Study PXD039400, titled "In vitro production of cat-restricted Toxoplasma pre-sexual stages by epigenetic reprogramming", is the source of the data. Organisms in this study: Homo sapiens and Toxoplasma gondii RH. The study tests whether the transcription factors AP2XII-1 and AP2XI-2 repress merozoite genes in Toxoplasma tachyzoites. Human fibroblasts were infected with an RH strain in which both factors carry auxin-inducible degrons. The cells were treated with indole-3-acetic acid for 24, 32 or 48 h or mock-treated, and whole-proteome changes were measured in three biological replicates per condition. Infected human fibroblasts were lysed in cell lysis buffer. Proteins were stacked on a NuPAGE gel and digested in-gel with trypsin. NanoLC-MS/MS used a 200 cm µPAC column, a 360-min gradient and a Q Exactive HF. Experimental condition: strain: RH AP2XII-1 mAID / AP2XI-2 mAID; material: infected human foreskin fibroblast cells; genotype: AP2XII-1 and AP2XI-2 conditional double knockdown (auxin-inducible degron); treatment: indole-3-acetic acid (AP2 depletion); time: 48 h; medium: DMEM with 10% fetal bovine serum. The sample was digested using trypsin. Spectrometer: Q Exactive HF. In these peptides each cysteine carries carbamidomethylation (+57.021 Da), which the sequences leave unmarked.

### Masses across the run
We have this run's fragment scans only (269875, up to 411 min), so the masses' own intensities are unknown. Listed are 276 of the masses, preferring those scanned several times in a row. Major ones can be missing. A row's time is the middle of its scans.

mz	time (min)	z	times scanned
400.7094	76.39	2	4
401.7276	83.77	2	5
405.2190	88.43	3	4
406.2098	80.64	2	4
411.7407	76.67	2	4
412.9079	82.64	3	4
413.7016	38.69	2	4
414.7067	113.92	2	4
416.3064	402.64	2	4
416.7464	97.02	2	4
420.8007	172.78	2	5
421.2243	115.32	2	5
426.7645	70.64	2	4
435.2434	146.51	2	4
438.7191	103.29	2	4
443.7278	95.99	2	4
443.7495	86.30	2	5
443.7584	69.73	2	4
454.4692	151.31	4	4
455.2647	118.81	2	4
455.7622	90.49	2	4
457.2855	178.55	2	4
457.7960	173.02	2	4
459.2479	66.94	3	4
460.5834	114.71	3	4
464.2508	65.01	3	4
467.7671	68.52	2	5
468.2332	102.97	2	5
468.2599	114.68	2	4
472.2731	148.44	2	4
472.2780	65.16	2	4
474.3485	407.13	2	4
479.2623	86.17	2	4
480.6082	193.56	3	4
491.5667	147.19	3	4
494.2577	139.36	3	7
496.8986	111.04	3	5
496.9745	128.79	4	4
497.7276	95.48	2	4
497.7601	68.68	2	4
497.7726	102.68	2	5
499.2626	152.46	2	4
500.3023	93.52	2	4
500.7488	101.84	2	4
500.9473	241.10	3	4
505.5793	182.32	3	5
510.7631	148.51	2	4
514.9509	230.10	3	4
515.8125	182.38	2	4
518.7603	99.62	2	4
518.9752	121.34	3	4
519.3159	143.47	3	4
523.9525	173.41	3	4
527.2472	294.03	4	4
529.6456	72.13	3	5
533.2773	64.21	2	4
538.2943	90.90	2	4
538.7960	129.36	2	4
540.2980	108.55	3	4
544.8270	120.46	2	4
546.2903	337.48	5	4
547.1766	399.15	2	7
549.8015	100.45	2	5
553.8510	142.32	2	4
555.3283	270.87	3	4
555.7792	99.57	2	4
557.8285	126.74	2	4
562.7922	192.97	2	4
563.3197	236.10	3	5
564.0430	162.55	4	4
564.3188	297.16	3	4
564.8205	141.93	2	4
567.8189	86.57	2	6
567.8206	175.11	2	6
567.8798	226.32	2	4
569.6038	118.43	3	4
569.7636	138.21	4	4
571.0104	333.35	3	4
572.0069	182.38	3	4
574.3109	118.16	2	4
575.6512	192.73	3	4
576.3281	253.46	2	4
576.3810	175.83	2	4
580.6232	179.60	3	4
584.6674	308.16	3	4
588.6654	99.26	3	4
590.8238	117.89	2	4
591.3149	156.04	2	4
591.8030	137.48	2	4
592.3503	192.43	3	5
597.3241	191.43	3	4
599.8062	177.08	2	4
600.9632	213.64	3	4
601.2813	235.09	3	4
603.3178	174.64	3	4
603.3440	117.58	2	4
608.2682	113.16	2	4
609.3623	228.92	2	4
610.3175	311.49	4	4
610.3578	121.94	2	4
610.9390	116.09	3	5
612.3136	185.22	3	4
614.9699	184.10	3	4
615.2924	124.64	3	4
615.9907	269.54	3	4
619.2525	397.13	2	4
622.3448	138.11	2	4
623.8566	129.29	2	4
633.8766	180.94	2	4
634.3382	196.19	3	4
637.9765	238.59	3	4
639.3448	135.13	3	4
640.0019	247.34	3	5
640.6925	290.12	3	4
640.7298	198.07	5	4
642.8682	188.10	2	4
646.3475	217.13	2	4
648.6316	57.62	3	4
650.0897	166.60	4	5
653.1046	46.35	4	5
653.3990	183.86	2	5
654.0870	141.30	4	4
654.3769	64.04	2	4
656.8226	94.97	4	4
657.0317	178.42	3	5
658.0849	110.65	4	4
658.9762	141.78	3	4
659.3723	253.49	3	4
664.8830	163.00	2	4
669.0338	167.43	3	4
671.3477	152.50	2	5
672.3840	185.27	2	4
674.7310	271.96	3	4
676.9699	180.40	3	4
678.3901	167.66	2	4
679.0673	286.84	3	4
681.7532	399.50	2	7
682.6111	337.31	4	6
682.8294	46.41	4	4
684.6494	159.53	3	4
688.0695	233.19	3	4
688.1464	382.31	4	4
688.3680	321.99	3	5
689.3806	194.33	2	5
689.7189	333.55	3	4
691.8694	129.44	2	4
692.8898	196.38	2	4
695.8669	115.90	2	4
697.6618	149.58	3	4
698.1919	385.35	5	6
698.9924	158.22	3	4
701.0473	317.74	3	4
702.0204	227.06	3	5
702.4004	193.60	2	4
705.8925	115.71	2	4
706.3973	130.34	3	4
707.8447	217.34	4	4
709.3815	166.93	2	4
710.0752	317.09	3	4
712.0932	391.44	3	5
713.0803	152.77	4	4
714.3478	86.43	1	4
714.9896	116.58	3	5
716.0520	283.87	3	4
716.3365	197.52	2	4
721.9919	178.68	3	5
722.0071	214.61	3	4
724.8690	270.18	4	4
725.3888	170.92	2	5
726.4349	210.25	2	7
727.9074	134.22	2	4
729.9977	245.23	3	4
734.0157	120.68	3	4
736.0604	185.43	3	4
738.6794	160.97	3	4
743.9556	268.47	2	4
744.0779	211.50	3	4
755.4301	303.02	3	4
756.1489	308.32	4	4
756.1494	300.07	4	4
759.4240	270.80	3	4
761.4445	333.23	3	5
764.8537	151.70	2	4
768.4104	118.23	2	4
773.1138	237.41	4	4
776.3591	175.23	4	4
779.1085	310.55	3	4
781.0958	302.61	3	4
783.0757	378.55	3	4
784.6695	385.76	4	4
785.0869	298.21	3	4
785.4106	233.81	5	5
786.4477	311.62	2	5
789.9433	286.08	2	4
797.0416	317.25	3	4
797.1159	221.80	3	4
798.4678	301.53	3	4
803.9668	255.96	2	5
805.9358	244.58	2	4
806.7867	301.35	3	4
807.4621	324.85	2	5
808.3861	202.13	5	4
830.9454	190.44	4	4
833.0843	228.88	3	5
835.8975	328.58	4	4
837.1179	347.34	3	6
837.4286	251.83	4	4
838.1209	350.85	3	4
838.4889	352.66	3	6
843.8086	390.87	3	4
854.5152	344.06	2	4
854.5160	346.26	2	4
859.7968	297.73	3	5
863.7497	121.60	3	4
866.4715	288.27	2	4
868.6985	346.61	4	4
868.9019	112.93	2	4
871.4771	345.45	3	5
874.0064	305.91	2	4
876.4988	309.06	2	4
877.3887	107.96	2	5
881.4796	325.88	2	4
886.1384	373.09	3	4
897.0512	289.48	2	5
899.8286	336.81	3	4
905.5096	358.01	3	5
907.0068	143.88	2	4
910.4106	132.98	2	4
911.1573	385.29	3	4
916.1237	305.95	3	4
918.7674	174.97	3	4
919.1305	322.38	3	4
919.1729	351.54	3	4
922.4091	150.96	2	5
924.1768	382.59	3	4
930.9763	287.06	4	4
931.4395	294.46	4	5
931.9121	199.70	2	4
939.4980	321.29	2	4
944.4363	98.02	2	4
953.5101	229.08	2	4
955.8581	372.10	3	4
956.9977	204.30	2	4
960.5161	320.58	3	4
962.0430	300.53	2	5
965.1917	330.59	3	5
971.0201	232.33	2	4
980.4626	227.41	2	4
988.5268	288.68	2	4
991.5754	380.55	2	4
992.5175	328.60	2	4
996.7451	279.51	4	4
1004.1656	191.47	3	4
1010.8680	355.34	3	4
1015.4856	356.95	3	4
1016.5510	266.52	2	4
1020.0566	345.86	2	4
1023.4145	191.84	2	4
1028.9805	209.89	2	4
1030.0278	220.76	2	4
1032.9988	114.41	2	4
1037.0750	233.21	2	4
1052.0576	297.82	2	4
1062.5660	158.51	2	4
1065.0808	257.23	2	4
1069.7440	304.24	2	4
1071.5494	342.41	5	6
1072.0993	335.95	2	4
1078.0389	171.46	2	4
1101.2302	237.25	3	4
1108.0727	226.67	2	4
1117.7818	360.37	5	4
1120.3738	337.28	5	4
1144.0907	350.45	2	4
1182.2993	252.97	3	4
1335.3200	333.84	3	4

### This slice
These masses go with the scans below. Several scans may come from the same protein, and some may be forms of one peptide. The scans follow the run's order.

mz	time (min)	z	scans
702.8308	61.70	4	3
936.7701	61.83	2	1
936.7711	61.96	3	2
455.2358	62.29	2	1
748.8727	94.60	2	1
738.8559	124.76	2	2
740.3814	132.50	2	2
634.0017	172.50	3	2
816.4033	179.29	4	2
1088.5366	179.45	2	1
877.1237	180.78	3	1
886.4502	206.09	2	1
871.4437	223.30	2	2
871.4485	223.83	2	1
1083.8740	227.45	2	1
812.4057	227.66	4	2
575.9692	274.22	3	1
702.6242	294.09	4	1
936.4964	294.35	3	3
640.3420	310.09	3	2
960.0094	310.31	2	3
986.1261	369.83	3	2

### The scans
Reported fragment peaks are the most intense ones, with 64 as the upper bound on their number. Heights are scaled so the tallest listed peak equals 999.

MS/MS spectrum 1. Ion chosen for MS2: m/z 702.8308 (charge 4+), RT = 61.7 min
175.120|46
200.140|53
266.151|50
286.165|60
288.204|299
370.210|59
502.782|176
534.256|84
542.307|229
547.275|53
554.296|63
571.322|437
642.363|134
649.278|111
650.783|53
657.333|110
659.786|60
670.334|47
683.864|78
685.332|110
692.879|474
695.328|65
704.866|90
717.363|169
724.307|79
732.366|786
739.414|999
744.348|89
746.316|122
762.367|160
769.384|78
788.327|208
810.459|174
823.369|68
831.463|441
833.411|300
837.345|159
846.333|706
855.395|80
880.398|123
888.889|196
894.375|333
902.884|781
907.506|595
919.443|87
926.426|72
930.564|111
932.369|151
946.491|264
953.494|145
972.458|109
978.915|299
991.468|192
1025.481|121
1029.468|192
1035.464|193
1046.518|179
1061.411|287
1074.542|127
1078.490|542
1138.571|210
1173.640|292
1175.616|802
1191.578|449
Proposed peptide: SQSGDRDGEEKEEEDLPPAPAPADIR (near certain, 99%)
Peak identities:
y1	175.120
int PPA	266.151
y5^2	286.165
y2	288.204
y7^2	370.210
y10^2	502.782
y5-17	554.296
y5	571.322
y6	642.363
b12-18^2	650.783
b12^2	659.786
b13^2	724.307
y7	739.414
b7	746.316
y8	810.459
b15-18^2	837.345
b15^2	846.333
b16-17^2	894.375
b16^2	902.884
y9	907.506
b9	932.369
b19^2	1035.464
b10	1061.411

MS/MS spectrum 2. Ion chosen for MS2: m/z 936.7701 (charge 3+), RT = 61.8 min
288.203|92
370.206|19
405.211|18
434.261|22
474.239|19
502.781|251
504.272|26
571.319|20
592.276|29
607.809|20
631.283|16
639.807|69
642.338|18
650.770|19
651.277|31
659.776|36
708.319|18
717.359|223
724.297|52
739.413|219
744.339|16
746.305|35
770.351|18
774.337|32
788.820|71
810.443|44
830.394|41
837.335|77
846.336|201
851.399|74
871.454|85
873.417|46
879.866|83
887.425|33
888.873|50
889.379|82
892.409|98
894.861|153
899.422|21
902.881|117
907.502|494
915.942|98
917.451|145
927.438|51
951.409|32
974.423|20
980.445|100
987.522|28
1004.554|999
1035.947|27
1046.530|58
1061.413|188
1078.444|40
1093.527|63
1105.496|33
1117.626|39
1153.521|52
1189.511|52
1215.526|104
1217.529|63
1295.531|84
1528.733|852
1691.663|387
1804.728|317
Same neutral mass as scan 1, in a different charge state and at about the same time. The peaks in common include that scan's b16^2, y2, y5, y7, y7^2, y8, y9 and y10^2.
Proposed peptide: SQSGDRDGEEKEEEDLPPAPAPADIR (near certain, 99%)
Peak identities:
y2	288.203
y7^2	370.206
y10^2	502.781
y5	571.319
b6	631.283
b12-18^2	650.770
b12-17^2	651.277
b12^2	659.776
b13^2	724.297
y7	739.413
b7	746.305
b14^2	788.820
y8	810.443
b15-18^2	837.335
b15^2	846.336
b16^2	902.881
y9	907.502
b17^2	951.409
y10-17	987.522
y10	1004.554
b10	1061.413
y11	1117.626
b11	1189.511
b15	1691.663
b16	1804.728

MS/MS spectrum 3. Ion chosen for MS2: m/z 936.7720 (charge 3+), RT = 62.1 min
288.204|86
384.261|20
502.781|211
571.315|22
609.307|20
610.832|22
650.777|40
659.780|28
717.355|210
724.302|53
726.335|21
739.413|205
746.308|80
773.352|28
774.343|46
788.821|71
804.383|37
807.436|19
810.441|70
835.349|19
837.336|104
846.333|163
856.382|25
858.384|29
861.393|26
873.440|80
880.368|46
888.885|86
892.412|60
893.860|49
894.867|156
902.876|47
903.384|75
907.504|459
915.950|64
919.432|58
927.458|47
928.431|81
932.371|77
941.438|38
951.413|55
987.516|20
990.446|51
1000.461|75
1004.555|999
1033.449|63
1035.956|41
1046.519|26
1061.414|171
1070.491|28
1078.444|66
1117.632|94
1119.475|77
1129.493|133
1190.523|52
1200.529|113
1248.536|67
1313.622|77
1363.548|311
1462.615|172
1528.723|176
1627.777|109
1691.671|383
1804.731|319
The same neutral mass as scan 1, at another charge and at about the same time. Recurring here: scan 1's b15^2, b16^2, y2, y5, y7, y8, y9 and y10^2.
Proposed peptide: SQSGDRDGEEKEEEDLPPAPAPADIR (near certain, 99%)
Peak identities:
y2	288.204
y10^2	502.781
y5	571.315
b12-18^2	650.777
b12^2	659.780
b13^2	724.302
y7	739.413
b7	746.308
b14^2	788.821
y8	810.441
b15-18^2	837.336
b15^2	846.333
b16-18^2	893.860
b16^2	902.876
b16^2 13C	903.384
y9	907.504
b9	932.371
b17^2	951.413
y10-17	987.516
y10	1004.555
b10	1061.414
y11	1117.632
b15	1691.671
b16	1804.731

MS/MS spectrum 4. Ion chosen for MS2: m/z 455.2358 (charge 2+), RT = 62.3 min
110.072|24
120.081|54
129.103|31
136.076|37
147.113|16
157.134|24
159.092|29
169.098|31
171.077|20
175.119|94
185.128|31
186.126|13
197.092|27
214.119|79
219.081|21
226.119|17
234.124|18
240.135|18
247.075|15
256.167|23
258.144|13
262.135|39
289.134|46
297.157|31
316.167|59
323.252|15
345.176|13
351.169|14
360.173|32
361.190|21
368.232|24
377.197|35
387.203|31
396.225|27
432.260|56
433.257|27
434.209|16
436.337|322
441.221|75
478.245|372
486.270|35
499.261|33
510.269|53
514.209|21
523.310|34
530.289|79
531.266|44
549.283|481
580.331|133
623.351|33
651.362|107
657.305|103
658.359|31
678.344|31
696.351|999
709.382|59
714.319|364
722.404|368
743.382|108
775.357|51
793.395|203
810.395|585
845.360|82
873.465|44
Proposed peptide: VNFATAMR (near certain, 99%)
Peak identities:
Imm-F	120.081
y1	175.119
a2	186.126
b2-17	197.092
b2	214.119
y2-17	289.134
y3-17	360.173
b3	361.190
y3	377.197
y4	478.245
y5	549.283
y6-18	678.344
y6	696.351
y7	810.395

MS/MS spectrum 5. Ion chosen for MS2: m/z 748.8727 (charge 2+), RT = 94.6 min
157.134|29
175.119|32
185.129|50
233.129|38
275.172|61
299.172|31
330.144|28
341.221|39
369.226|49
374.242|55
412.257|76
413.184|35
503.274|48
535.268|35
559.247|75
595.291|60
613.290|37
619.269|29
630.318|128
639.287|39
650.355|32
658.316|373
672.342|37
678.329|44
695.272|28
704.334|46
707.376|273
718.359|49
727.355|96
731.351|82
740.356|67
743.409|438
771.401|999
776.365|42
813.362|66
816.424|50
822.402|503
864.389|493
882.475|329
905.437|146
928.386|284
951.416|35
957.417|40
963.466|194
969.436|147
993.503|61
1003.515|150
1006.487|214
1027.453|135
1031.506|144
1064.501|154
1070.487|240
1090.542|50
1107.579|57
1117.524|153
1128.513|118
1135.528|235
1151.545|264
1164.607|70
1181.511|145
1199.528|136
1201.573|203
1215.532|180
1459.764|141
Proposed peptide: LAIETM[Oxidation]N[Deamidated]GFEVAGK (near certain, 99%)
Peak identities:
a2	157.134
b2	185.129
y3	275.172
y4	374.242
y6	650.355
y7	707.376
parent-17^2	740.356
y8	822.402
y9-64	905.437
y9-18	951.416
y9	969.436
y10-64	1006.487
y10	1070.487
y11-64	1135.528
y11-18	1181.511
y11	1199.528

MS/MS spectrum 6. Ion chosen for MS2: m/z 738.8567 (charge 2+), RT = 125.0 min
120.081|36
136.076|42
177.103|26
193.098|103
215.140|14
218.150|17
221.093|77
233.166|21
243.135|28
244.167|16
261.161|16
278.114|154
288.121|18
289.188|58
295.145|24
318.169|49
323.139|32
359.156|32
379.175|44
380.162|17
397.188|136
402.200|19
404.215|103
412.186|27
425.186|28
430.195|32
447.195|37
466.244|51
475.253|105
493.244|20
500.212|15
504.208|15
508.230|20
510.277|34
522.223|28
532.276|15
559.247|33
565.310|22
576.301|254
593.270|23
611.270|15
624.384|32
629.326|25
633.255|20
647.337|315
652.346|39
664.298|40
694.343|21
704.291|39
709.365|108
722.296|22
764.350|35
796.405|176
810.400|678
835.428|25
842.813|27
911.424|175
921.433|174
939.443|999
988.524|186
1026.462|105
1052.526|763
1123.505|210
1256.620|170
Proposed peptide: GYGFIEYATADAAK (near certain, 99%)
Peak identities:
Imm-F	120.081
Imm-Y	136.076
a2	193.098
int IE-28	215.140
y2	218.150
b2	221.093
int FI-28	233.166
int IE	243.135
int FI	261.161
b3	278.114
int TAD	288.121
y3	289.188
int ATAD	359.156
y8-17^2	397.188
y4	404.215
b4	425.186
y5	475.253
y6	576.301
y7-18	629.326
y7	647.337
y8	810.400
y9-18	921.433
y9	939.443
y10	1052.526
y12	1256.620

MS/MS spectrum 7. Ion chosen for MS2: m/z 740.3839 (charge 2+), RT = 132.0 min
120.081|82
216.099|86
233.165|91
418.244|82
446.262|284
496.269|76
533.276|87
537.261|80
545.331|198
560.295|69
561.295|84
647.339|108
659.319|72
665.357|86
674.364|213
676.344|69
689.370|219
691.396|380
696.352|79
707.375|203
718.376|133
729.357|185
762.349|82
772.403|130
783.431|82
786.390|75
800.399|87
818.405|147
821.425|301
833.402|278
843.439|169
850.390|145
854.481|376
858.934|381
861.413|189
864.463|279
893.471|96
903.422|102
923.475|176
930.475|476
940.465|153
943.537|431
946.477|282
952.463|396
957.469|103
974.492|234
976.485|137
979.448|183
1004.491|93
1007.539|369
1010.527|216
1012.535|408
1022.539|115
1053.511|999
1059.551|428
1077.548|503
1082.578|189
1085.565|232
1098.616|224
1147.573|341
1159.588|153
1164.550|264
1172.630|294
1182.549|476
Against scan 5, the neutral mass is about 16.98 Da lighter. Recurring here: scan 5's y7. Shifted by that mass: that scan's y9 to 952.463, y10 to 1053.511, y11 to 1182.549.
Proposed peptide: LAIETMNGFEVAGK (very likely, 90%)
Peak identities:
Imm-F	120.081
y7-18	689.370
y7	707.375
y8	821.425
y9	952.463
y10	1053.511
y11-18	1164.550
y11	1182.549

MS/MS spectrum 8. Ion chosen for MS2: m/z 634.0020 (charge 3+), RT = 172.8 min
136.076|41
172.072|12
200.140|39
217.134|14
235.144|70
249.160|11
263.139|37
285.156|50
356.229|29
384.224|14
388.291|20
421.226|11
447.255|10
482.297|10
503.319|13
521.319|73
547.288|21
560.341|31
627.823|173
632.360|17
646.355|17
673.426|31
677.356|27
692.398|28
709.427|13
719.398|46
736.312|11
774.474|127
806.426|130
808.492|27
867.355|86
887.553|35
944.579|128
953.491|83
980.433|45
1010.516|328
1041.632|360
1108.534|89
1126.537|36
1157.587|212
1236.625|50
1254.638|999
Proposed peptide: VYIGNVPFGFSSEDLKK (near certain, 99%)
Peak identities:
Imm-Y	136.076
int GN	172.072
a2	235.144
b2	263.139
int IGN	285.156
int IGNV	384.224
y3	388.291
y4	503.319
b5	547.288
y11^2	627.823
y5	632.360
b6	646.355
y12^2	677.356
y6	719.398
y7	806.426
y8	953.491
y9	1010.516
y10	1157.587
y11-18	1236.625
y11	1254.638
Likely also present: NIPGITLLNVSK [z=2] - y4 447.255, y5 560.341, y6 673.426, b7 709.427, y7 774.474, y8 887.553, y9 944.579, y10 1041.632

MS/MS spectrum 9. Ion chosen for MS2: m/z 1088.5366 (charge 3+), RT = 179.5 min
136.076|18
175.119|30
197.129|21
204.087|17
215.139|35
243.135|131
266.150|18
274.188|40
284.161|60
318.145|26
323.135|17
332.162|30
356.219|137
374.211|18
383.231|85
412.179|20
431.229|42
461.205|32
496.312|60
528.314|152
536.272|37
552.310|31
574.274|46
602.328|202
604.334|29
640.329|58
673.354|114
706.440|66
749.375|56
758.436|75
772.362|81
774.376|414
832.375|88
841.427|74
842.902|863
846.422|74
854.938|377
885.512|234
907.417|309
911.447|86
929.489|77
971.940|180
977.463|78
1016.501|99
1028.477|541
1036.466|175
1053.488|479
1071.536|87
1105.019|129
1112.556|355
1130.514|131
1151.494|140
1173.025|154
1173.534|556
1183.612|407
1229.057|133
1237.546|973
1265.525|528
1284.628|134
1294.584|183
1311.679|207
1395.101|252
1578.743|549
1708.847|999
Proposed peptide: SPVVLLSNM[Oxidation]VTPSEVDGELKDEVREECSK isolated at M+1 (very likely, 85%)
Peak identities:
b3-18	266.150
b3	284.161
b4	383.231
b5	496.312
y7	907.417
y8	1036.466
y18^2	1053.488
y9	1151.494
y13	1578.743

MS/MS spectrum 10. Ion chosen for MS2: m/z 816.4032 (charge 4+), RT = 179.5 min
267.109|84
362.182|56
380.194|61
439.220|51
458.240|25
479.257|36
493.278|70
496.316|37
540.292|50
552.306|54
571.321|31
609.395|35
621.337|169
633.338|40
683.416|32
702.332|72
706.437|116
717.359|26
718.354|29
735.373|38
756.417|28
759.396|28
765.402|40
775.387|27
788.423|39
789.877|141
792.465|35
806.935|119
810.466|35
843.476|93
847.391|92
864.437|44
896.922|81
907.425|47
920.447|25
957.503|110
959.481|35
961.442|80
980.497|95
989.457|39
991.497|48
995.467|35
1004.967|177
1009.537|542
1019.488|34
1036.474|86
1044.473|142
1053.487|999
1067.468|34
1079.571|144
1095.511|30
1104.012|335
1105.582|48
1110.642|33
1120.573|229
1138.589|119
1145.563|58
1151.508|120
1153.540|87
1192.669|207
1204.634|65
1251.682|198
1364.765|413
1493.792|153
Proposed peptide: SPVVLLSNM[Oxidation]VTPSEVDGELKDEVREECSK (near certain, 99%)
Peak identities:
b5	496.316
b6	609.395
y13^2	789.877
b8-18	792.465
b8	810.466
y14^2	847.391
y15^2	896.922
y7	907.425
b9	957.503
y16^2	961.442
y17^2	1004.967
y8	1036.474
y18-18^2	1044.473
y18^2	1053.487
y19-17^2	1095.511
y19^2	1104.012
y9	1151.508
y20^2	1153.540
Likely also present: HELLQPFNVLYEK [z=2] - b2 267.109, b3 380.194, y3 439.220, b4 493.278, y4 552.306, b5 621.337, y8 1009.537

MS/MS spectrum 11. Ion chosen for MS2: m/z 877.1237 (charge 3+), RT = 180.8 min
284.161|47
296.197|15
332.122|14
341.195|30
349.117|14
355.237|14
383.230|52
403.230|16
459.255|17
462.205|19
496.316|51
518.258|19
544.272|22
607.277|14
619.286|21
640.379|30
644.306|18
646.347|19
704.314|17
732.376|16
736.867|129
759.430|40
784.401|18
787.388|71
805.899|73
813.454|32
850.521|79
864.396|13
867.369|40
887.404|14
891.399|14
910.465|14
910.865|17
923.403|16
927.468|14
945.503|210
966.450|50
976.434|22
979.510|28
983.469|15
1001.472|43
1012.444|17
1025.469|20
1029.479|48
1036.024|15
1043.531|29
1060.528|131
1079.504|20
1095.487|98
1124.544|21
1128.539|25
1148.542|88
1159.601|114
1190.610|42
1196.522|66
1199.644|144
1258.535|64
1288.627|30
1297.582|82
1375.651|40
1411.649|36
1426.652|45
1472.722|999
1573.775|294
Compared with scan 10, this peptide measures about 633.23 Da lighter. Shared peaks include scan 10's b5. Moved by the same mass, divided by the ion's charge: that scan's y8 to 403.230 (y3 here), y18^2 to 736.867 (y13^2 here), y19^2 to 787.388 (y14^2 here).
Proposed peptide: SPVVLLSNM[Oxidation]VTPSEVDGELKDEVR (near certain, 99%)
Peak identities:
b3	284.161
int PVV	296.197
int SNM[Oxidation]	349.117
a4	355.237
b4	383.230
y3	403.230
int LSNM[Oxidation]	462.205
b5	496.316
y4	518.258
y5	646.347
y13^2	736.867
y6	759.430
y14^2	787.388
y8	945.503
y9	1060.528
y10	1159.601
y11	1288.627
y13	1472.722
y14	1573.775

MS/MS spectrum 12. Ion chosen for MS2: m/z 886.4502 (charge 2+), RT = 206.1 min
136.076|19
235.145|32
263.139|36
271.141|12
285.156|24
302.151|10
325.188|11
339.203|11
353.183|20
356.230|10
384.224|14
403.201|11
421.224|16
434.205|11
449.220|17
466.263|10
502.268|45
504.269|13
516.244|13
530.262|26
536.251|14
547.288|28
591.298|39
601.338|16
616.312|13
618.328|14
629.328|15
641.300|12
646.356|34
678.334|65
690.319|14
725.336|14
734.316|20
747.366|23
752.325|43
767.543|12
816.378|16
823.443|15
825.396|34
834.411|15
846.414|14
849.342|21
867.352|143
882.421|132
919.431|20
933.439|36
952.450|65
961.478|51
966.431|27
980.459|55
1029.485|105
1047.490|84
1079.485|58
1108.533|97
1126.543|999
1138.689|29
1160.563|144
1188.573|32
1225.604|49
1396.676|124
Relative to scan 8, the neutral mass is about 128.10 Da lighter. Shared peaks include scan 8's b2, b5 and b6. Moved by the same mass: scan 8's y5 to 504.269 (y4 here), y6 to 591.298 (y5 here), y7 to 678.334 (y6 here), y8 to 825.396 (y7 here), y9 to 882.421 (y8 here).
Proposed peptide: VYIGNVPFGFSSEDLK (near certain, 99%)
Peak identities:
Imm-Y	136.076
a2	235.145
b2	263.139
int GNV	271.141
int IGN	285.156
int PFG	302.151
int IGNV	384.224
int PFGF	449.220
y4	504.269
b5-17	530.262
int PFGFS	536.251
b5	547.288
y5	591.298
b6-17	629.328
b6	646.356
y6	678.334
y7	825.396
y8	882.421
y9	1029.485
y10-18	1108.533
y10	1126.543
y11	1225.604
y13	1396.676

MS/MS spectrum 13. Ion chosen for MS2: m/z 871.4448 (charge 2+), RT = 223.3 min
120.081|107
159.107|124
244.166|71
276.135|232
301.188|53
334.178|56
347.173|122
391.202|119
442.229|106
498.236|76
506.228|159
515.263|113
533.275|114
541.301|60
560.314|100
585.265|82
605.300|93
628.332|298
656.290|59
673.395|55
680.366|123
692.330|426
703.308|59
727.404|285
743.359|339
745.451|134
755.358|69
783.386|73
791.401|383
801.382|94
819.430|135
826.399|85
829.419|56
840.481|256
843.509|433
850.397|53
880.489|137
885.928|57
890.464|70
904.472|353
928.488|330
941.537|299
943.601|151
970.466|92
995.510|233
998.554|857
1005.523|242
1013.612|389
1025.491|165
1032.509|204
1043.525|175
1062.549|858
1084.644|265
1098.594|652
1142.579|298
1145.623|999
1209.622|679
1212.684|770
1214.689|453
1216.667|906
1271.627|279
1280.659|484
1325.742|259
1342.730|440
Proposed peptide: SVFQAFGTIVSVDM[Oxidation]PK (near certain, 99%)
Peak identities:
Imm-F	120.081
y2	244.166
int AFG	276.135
b3	334.178
int FQA	347.173
y3	391.202
y4-64	442.229
y4	506.228
b5-18	515.263
b5	533.275
y5-64	541.301
y5	605.300
y6-64	628.332
y6	692.330
y7-64	727.404
y7	791.401
y15-17^2	819.430
y8-64	840.481
y8	904.472
y9-64	941.537
y10-64	998.554
y9	1005.523
y10	1062.549
y11-64	1145.623
y11	1209.622
y12-64	1216.667
y12	1280.659

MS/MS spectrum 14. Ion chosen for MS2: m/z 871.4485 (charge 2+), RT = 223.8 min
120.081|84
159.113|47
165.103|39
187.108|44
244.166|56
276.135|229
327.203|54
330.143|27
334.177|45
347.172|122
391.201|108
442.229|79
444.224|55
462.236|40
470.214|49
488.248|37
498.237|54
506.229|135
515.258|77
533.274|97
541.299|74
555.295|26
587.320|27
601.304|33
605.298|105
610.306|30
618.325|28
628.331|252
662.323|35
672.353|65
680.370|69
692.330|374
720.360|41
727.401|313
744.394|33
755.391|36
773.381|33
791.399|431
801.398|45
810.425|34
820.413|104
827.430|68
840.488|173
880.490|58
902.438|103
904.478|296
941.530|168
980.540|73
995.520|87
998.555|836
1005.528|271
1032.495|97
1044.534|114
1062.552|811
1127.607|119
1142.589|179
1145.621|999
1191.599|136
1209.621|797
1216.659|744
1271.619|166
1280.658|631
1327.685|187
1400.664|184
The same precursor as scan 13. Shared peaks include scan 13's y5, y6, y7, y8, y9, y10, y11 and y12.
Proposed peptide: SVFQAFGTIVSVDM[Oxidation]PK (near certain, 99%)
Peak identities:
Imm-F	120.081
a2	159.113
b2	187.108
y2	244.166
int FQ	276.135
y3-64	327.203
b3	334.177
int FQA	347.172
y3	391.201
y4-64	442.229
b4-18	444.224
b4	462.236
y4	506.229
b5-18	515.258
b5	533.274
y5-64	541.299
y5	605.298
y6-64	628.331
y6	692.330
y7-64	727.401
y7-18	773.381
y7	791.399
y8-64	840.488
y8	904.478
y9-64	941.530
y10-64	998.555
y9	1005.528
y10-18	1044.534
y10	1062.552
y11-64	1145.621
y11	1209.621
y12-64	1216.659
y12	1280.658

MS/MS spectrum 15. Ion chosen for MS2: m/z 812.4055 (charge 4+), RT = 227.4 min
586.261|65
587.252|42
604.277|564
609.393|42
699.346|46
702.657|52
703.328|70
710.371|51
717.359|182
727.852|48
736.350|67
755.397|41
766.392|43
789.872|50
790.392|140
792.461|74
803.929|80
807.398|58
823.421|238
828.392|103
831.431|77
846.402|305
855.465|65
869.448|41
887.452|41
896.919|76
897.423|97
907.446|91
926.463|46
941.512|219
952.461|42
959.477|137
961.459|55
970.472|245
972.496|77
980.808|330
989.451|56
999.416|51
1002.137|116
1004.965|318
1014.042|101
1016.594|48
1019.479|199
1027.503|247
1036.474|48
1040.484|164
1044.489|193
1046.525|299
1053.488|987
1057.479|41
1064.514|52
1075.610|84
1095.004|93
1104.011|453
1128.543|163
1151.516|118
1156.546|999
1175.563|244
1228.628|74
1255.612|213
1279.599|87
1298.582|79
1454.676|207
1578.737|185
Against scan 10, the neutral mass is about 15.99 Da lighter. Recurring here: scan 10's y8, y9, y13^2, y15^2, y16^2, y17^2, y18^2 and y19^2. Shifted by that mass: that scan's b9 to 941.512.
Proposed peptide: SPVVLLSNMVTPSEVDGELKDEVREECSK (very likely, 90%)
Peak identities:
b6	609.393
y18^3	702.657
y19^3	736.350
y13^2	789.872
b8-18	792.461
y15^2	896.919
y15^2 13C	897.423
y7	907.446
b9	941.512
y16^2	961.459
y17^2	1004.965
y8	1036.474
y18-18^2	1044.489
y18^2	1053.488
y19-18^2	1095.004
y19^2	1104.011
y9	1151.516
y10	1279.599
y13	1578.737

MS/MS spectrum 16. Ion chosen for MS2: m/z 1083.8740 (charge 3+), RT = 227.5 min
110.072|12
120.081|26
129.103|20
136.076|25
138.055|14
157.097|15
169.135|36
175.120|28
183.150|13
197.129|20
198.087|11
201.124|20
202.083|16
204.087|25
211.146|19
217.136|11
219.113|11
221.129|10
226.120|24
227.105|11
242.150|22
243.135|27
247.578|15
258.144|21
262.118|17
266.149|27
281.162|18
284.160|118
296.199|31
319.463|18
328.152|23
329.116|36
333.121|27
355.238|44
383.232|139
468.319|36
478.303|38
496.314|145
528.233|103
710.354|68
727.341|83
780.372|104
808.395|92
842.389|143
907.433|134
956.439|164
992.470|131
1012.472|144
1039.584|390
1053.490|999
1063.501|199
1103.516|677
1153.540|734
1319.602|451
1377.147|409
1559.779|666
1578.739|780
Proposed peptide: SPVVLLSNMVTPSEVDGELKDEVREECSK isolated at M+3 (very likely, 90%)
Peak identities:
y1-18	129.103
a2	157.097
int PV-28	169.135
int PV	197.129
int LS	201.124
int SN	202.083
int EL	243.135
b3-18	266.149
b3	284.160
int PVV	296.199
int SNM	333.121
b4	383.232
a5	468.319
b5-18	478.303
b5	496.314
int PSEVD	528.233
y7	907.433
y18^2	1053.490
y20^2	1153.540
y23^2	1319.602
y13	1578.739

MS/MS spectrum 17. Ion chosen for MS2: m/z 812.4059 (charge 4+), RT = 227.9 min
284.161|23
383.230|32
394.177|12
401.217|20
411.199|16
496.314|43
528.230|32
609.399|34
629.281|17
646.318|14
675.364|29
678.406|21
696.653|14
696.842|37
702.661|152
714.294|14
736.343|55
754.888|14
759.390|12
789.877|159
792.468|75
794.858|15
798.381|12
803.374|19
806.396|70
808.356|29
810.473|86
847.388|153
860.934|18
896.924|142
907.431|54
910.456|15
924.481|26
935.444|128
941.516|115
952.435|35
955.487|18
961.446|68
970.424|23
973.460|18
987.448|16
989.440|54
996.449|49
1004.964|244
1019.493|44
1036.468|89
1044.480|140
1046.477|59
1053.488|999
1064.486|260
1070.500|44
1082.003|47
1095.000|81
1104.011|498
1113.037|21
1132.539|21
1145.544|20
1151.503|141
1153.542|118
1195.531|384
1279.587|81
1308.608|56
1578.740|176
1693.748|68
The same precursor as scan 15. Shared peaks include scan 15's y13^2, y15^2, y16^2, y17^2, y18^2, y18^3, y19^2 and y19^3.
Proposed peptide: SPVVLLSNMVTPSEVDGELKDEVREECSK (near certain, 99%)
Peak identities:
b3	284.161
b4	383.230
y3	394.177
b5	496.314
int PSEVD	528.230
b6	609.399
y11^2	696.842
y18^3	702.661
y19^3	736.343
y13^2	789.877
b8-18	792.468
y6	808.356
b8	810.473
y14^2	847.388
y15^2	896.924
y7	907.431
b9-17	924.481
b9	941.516
y16-18^2	952.435
y16^2	961.446
y17-17^2	996.449
y17^2	1004.964
y8	1036.468
y18-18^2	1044.480
y18^2	1053.488
y19-18^2	1095.000
y19^2	1104.011
y9	1151.503
y20^2	1153.542
y10	1279.587
y13	1578.740

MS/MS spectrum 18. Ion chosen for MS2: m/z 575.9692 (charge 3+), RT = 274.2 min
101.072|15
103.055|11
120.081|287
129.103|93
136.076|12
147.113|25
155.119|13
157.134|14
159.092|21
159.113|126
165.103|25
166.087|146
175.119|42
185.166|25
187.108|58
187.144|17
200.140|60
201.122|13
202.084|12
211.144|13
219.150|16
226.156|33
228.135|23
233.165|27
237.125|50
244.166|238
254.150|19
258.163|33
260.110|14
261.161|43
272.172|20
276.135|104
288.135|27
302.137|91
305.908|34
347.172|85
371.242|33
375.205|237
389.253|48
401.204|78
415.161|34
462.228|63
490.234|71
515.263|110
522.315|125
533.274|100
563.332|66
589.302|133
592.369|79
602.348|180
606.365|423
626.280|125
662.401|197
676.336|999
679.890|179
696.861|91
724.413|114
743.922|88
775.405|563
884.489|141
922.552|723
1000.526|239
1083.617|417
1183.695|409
Compared with scan 13, the neutral mass is about 15.99 Da lighter. The peaks in common include scan 13's b5 and y2. Shifted by that mass: scan 13's y3 to 375.205, y4 to 490.234, y5 to 589.302, y6 to 676.336, y7 to 775.405.
Proposed peptide: SVFQAFGTIVSVDMPK (near certain, 99%)
Peak identities:
Imm-Q	101.072
Imm-F	120.081
y1-18	129.103
y1	147.113
a2	159.113
b2	187.108
y2-18	226.156
y2	244.166
int AFG	276.135
int SVD	302.137
int FQA	347.172
y3	375.205
int VSVD	401.204
y4	490.234
b5-18	515.263
b5	533.274
y5	589.302
y6	676.336
y13^2	696.861
y7	775.405

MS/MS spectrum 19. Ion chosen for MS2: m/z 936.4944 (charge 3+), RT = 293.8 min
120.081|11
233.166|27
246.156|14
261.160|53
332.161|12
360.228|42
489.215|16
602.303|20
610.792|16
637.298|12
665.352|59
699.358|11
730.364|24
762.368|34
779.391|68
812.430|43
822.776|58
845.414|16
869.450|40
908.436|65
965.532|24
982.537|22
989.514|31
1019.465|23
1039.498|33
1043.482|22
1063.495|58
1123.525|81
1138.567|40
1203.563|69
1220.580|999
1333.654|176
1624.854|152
Proposed peptide: IFVVFGPILSCQLLPSQENPQQHR (very likely, 90%)
Peak identities:
Imm-F	120.081
a2	233.166
b2	261.160
b3	360.228
int LSCQ	489.215
y10^2	610.792
y5	665.352
y6-17	762.368
y6	779.391
y7	908.436
y8-17	1019.465
y9	1123.525
y10	1220.580
y11	1333.654

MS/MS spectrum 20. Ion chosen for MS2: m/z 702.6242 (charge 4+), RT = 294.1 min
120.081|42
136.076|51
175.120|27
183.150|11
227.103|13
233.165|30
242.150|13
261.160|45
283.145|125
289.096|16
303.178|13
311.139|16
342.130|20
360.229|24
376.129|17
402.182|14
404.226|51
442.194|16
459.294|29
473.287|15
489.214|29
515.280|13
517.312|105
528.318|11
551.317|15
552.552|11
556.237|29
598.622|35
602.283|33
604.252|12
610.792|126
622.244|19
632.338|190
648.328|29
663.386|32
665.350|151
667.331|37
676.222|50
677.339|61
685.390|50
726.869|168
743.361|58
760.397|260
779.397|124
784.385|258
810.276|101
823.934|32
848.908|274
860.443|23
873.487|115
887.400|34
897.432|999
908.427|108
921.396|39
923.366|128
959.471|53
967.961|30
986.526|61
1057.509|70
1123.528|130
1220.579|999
Same neutral mass as scan 19, in a different charge state and at about the same time. The peaks in common include scan 19's b2, b3, y5, y6, y7, y9, y10 and y10^2.
Proposed peptide: IFVVFGPILSCQLLPSQENPQQHR (near certain, 99%)
Peak identities:
Imm-F	120.081
y1	175.120
a2	233.165
b2	261.160
b3	360.229
int SCQ	376.129
int CQL	402.182
int PSQE	442.194
b4	459.294
int LSCQ	489.214
int PSQEN	556.237
y10-17^2	602.283
y10^2	610.792
y5-17	648.328
b6	663.386
y5	665.350
y11^2	667.331
y6	779.397
y7	908.427
y16-17^2	959.471
y9	1123.528
y10	1220.579

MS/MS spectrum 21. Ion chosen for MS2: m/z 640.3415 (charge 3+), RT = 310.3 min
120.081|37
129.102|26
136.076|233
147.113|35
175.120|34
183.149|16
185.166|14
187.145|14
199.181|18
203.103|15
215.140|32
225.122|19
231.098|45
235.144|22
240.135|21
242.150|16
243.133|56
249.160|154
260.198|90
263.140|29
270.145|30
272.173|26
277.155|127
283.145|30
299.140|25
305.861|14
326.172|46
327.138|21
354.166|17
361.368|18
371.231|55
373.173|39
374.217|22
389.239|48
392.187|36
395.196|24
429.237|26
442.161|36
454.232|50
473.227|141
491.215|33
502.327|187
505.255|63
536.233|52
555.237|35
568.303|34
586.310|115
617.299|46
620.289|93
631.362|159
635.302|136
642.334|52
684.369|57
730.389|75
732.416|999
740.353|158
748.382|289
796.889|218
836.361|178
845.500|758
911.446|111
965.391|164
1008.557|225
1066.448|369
Proposed peptide: IYVGSLDYYLTELEIK (very likely, 95%)
Peak identities:
y1-18	129.102
Imm-Y	136.076
y1	147.113
int LT-28	187.145
int TE-28	203.103
int LT	215.140
int EL-18	225.122
int TE	231.098
int YV-28	235.144
int EL	243.133
a2	249.160
y2	260.198
int YV	263.140
b2	277.155
y3-18	371.231
int GSLD	373.173
y3	389.239
int DYY	442.161
int TELE	473.227
y4	502.327
y9^2	586.310
y5	631.362
b7-18	730.389
y6	732.416
b7	748.382
y7	845.500
b8	911.446
y8	1008.557

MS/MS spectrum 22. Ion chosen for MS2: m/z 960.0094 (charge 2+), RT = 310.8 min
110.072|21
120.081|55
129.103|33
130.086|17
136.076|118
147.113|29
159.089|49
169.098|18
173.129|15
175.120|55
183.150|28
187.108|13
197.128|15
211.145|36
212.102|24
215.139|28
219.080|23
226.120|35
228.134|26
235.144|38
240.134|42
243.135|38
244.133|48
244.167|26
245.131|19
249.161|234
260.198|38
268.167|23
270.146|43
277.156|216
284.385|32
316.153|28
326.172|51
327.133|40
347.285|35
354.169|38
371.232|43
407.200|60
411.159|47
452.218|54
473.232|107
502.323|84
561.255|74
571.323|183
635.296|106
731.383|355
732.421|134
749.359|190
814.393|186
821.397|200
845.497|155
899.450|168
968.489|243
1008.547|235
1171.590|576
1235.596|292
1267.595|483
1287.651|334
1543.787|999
Same neutral mass as scan 21, at another charge and at about the same time. Recurring here: that scan's b2, y1, y2, y4, y6, y7 and y8.
Proposed peptide: IYVGSLDYYLTELEIK (near certain, 99%)
Peak identities:
y1-18	129.103
y1-17	130.086
Imm-Y	136.076
y1	147.113
a2	249.161
y2	260.198
b2	277.156
y3-18	371.232
y4	502.323
y6	732.421
y7	845.497
y8	1008.547
y13	1543.787

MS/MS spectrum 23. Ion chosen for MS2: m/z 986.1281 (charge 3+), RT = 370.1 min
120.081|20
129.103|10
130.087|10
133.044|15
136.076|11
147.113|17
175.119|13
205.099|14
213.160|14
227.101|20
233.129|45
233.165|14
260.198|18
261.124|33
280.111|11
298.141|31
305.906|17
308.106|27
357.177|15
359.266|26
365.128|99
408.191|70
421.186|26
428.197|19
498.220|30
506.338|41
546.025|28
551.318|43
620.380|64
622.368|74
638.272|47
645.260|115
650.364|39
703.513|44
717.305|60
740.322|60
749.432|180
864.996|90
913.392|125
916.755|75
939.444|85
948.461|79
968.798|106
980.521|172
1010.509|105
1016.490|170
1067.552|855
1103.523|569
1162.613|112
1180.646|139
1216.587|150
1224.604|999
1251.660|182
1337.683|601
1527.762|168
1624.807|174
Proposed peptide: GFCFVEYASPEAAEM[Oxidation]ALSTMQNFVLK (near certain, 99%)
Peak identities:
Imm-F	120.081
y1-18	129.103
y1-17	130.087
Imm-C(cam)	133.044
Imm-Y	136.076
y1	147.113
b2	205.099
y2	260.198
int PEA	298.141
y3	359.266
b3	365.128
int PEAAE	498.220
y4	506.338
y5	620.380
int PEAAEM[Oxidation]	645.260
y17-18^2	939.444
y17^2	948.461
y8	980.521
y9	1067.552
y10-18	1162.613
y10	1180.646
y11	1251.660
y13	1527.762

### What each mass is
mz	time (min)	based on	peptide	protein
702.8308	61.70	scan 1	SQSGDRDGEEKEEEDLPPAPAPADIR	RNA recognition motif-containing protein (B9PUI6)
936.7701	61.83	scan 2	SQSGDRDGEEKEEEDLPPAPAPADIR	RNA recognition motif-containing protein (B9PUI6)
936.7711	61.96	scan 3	SQSGDRDGEEKEEEDLPPAPAPADIR	RNA recognition motif-containing protein (B9PUI6)
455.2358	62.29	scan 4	VNFATAMR	RNA recognition motif-containing protein (B9PUI6)
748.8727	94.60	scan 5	LAIETM[Oxidation]N[Deamidated]GFEVAGK	RNA recognition motif-containing protein (B9PUI6)
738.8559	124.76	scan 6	GYGFIEYATADAAK	RNA recognition motif-containing protein (B9PUI6)
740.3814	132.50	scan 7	LAIETMNGFEVAGK	RNA recognition motif-containing protein (B9PUI6)
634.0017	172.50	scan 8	VYIGNVPFGFSSEDLKK	RNA recognition motif-containing protein (B9PUI6)
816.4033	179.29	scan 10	SPVVLLSNM[Oxidation]VTPSEVDGELKDEVREECSK	RNA recognition motif-containing protein (B9PUI6)
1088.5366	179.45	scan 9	SPVVLLSNM[Oxidation]VTPSEVDGELKDEVREECSK isolated at M+1	RNA recognition motif-containing protein (B9PUI6)
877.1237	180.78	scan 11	SPVVLLSNM[Oxidation]VTPSEVDGELKDEVR	RNA recognition motif-containing protein (B9PUI6)
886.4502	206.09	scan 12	VYIGNVPFGFSSEDLK	RNA recognition motif-containing protein (B9PUI6)
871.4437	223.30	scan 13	SVFQAFGTIVSVDM[Oxidation]PK	RNA recognition motif-containing protein (B9PUI6)
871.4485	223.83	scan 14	SVFQAFGTIVSVDM[Oxidation]PK	RNA recognition motif-containing protein (B9PUI6)
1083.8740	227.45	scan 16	SPVVLLSNMVTPSEVDGELKDEVREECSK isolated at M+3	RNA recognition motif-containing protein (B9PUI6)
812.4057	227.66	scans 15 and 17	SPVVLLSNMVTPSEVDGELKDEVREECSK	RNA recognition motif-containing protein (B9PUI6)
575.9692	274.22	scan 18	SVFQAFGTIVSVDMPK	RNA recognition motif-containing protein (B9PUI6)
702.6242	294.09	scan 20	IFVVFGPILSCQLLPSQENPQQHR	RNA recognition motif-containing protein (B9PUI6)
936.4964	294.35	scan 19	IFVVFGPILSCQLLPSQENPQQHR	RNA recognition motif-containing protein (B9PUI6)
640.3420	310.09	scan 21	IYVGSLDYYLTELEIK	RNA recognition motif-containing protein (B9PUI6)
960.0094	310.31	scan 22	IYVGSLDYYLTELEIK	RNA recognition motif-containing protein (B9PUI6)
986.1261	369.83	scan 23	GFCFVEYASPEAAEM[Oxidation]ALSTMQNFVLK	RNA recognition motif-containing protein (B9PUI6)

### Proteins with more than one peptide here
- Scans 1, 2, 3, 4, 5, 6, 7, 8, 9, 10, 11, 12, 13, 14, 15, 16, 17, 18, 19, 20, 21, 22 and 23: 12 peptides of RNA recognition motif-containing protein (BN1205_046590, B9PUI6, Toxoplasma gondii). These scans cover residues 77-108, 115-140, 251-319, 323-330 and 416-470 of its 532 residues.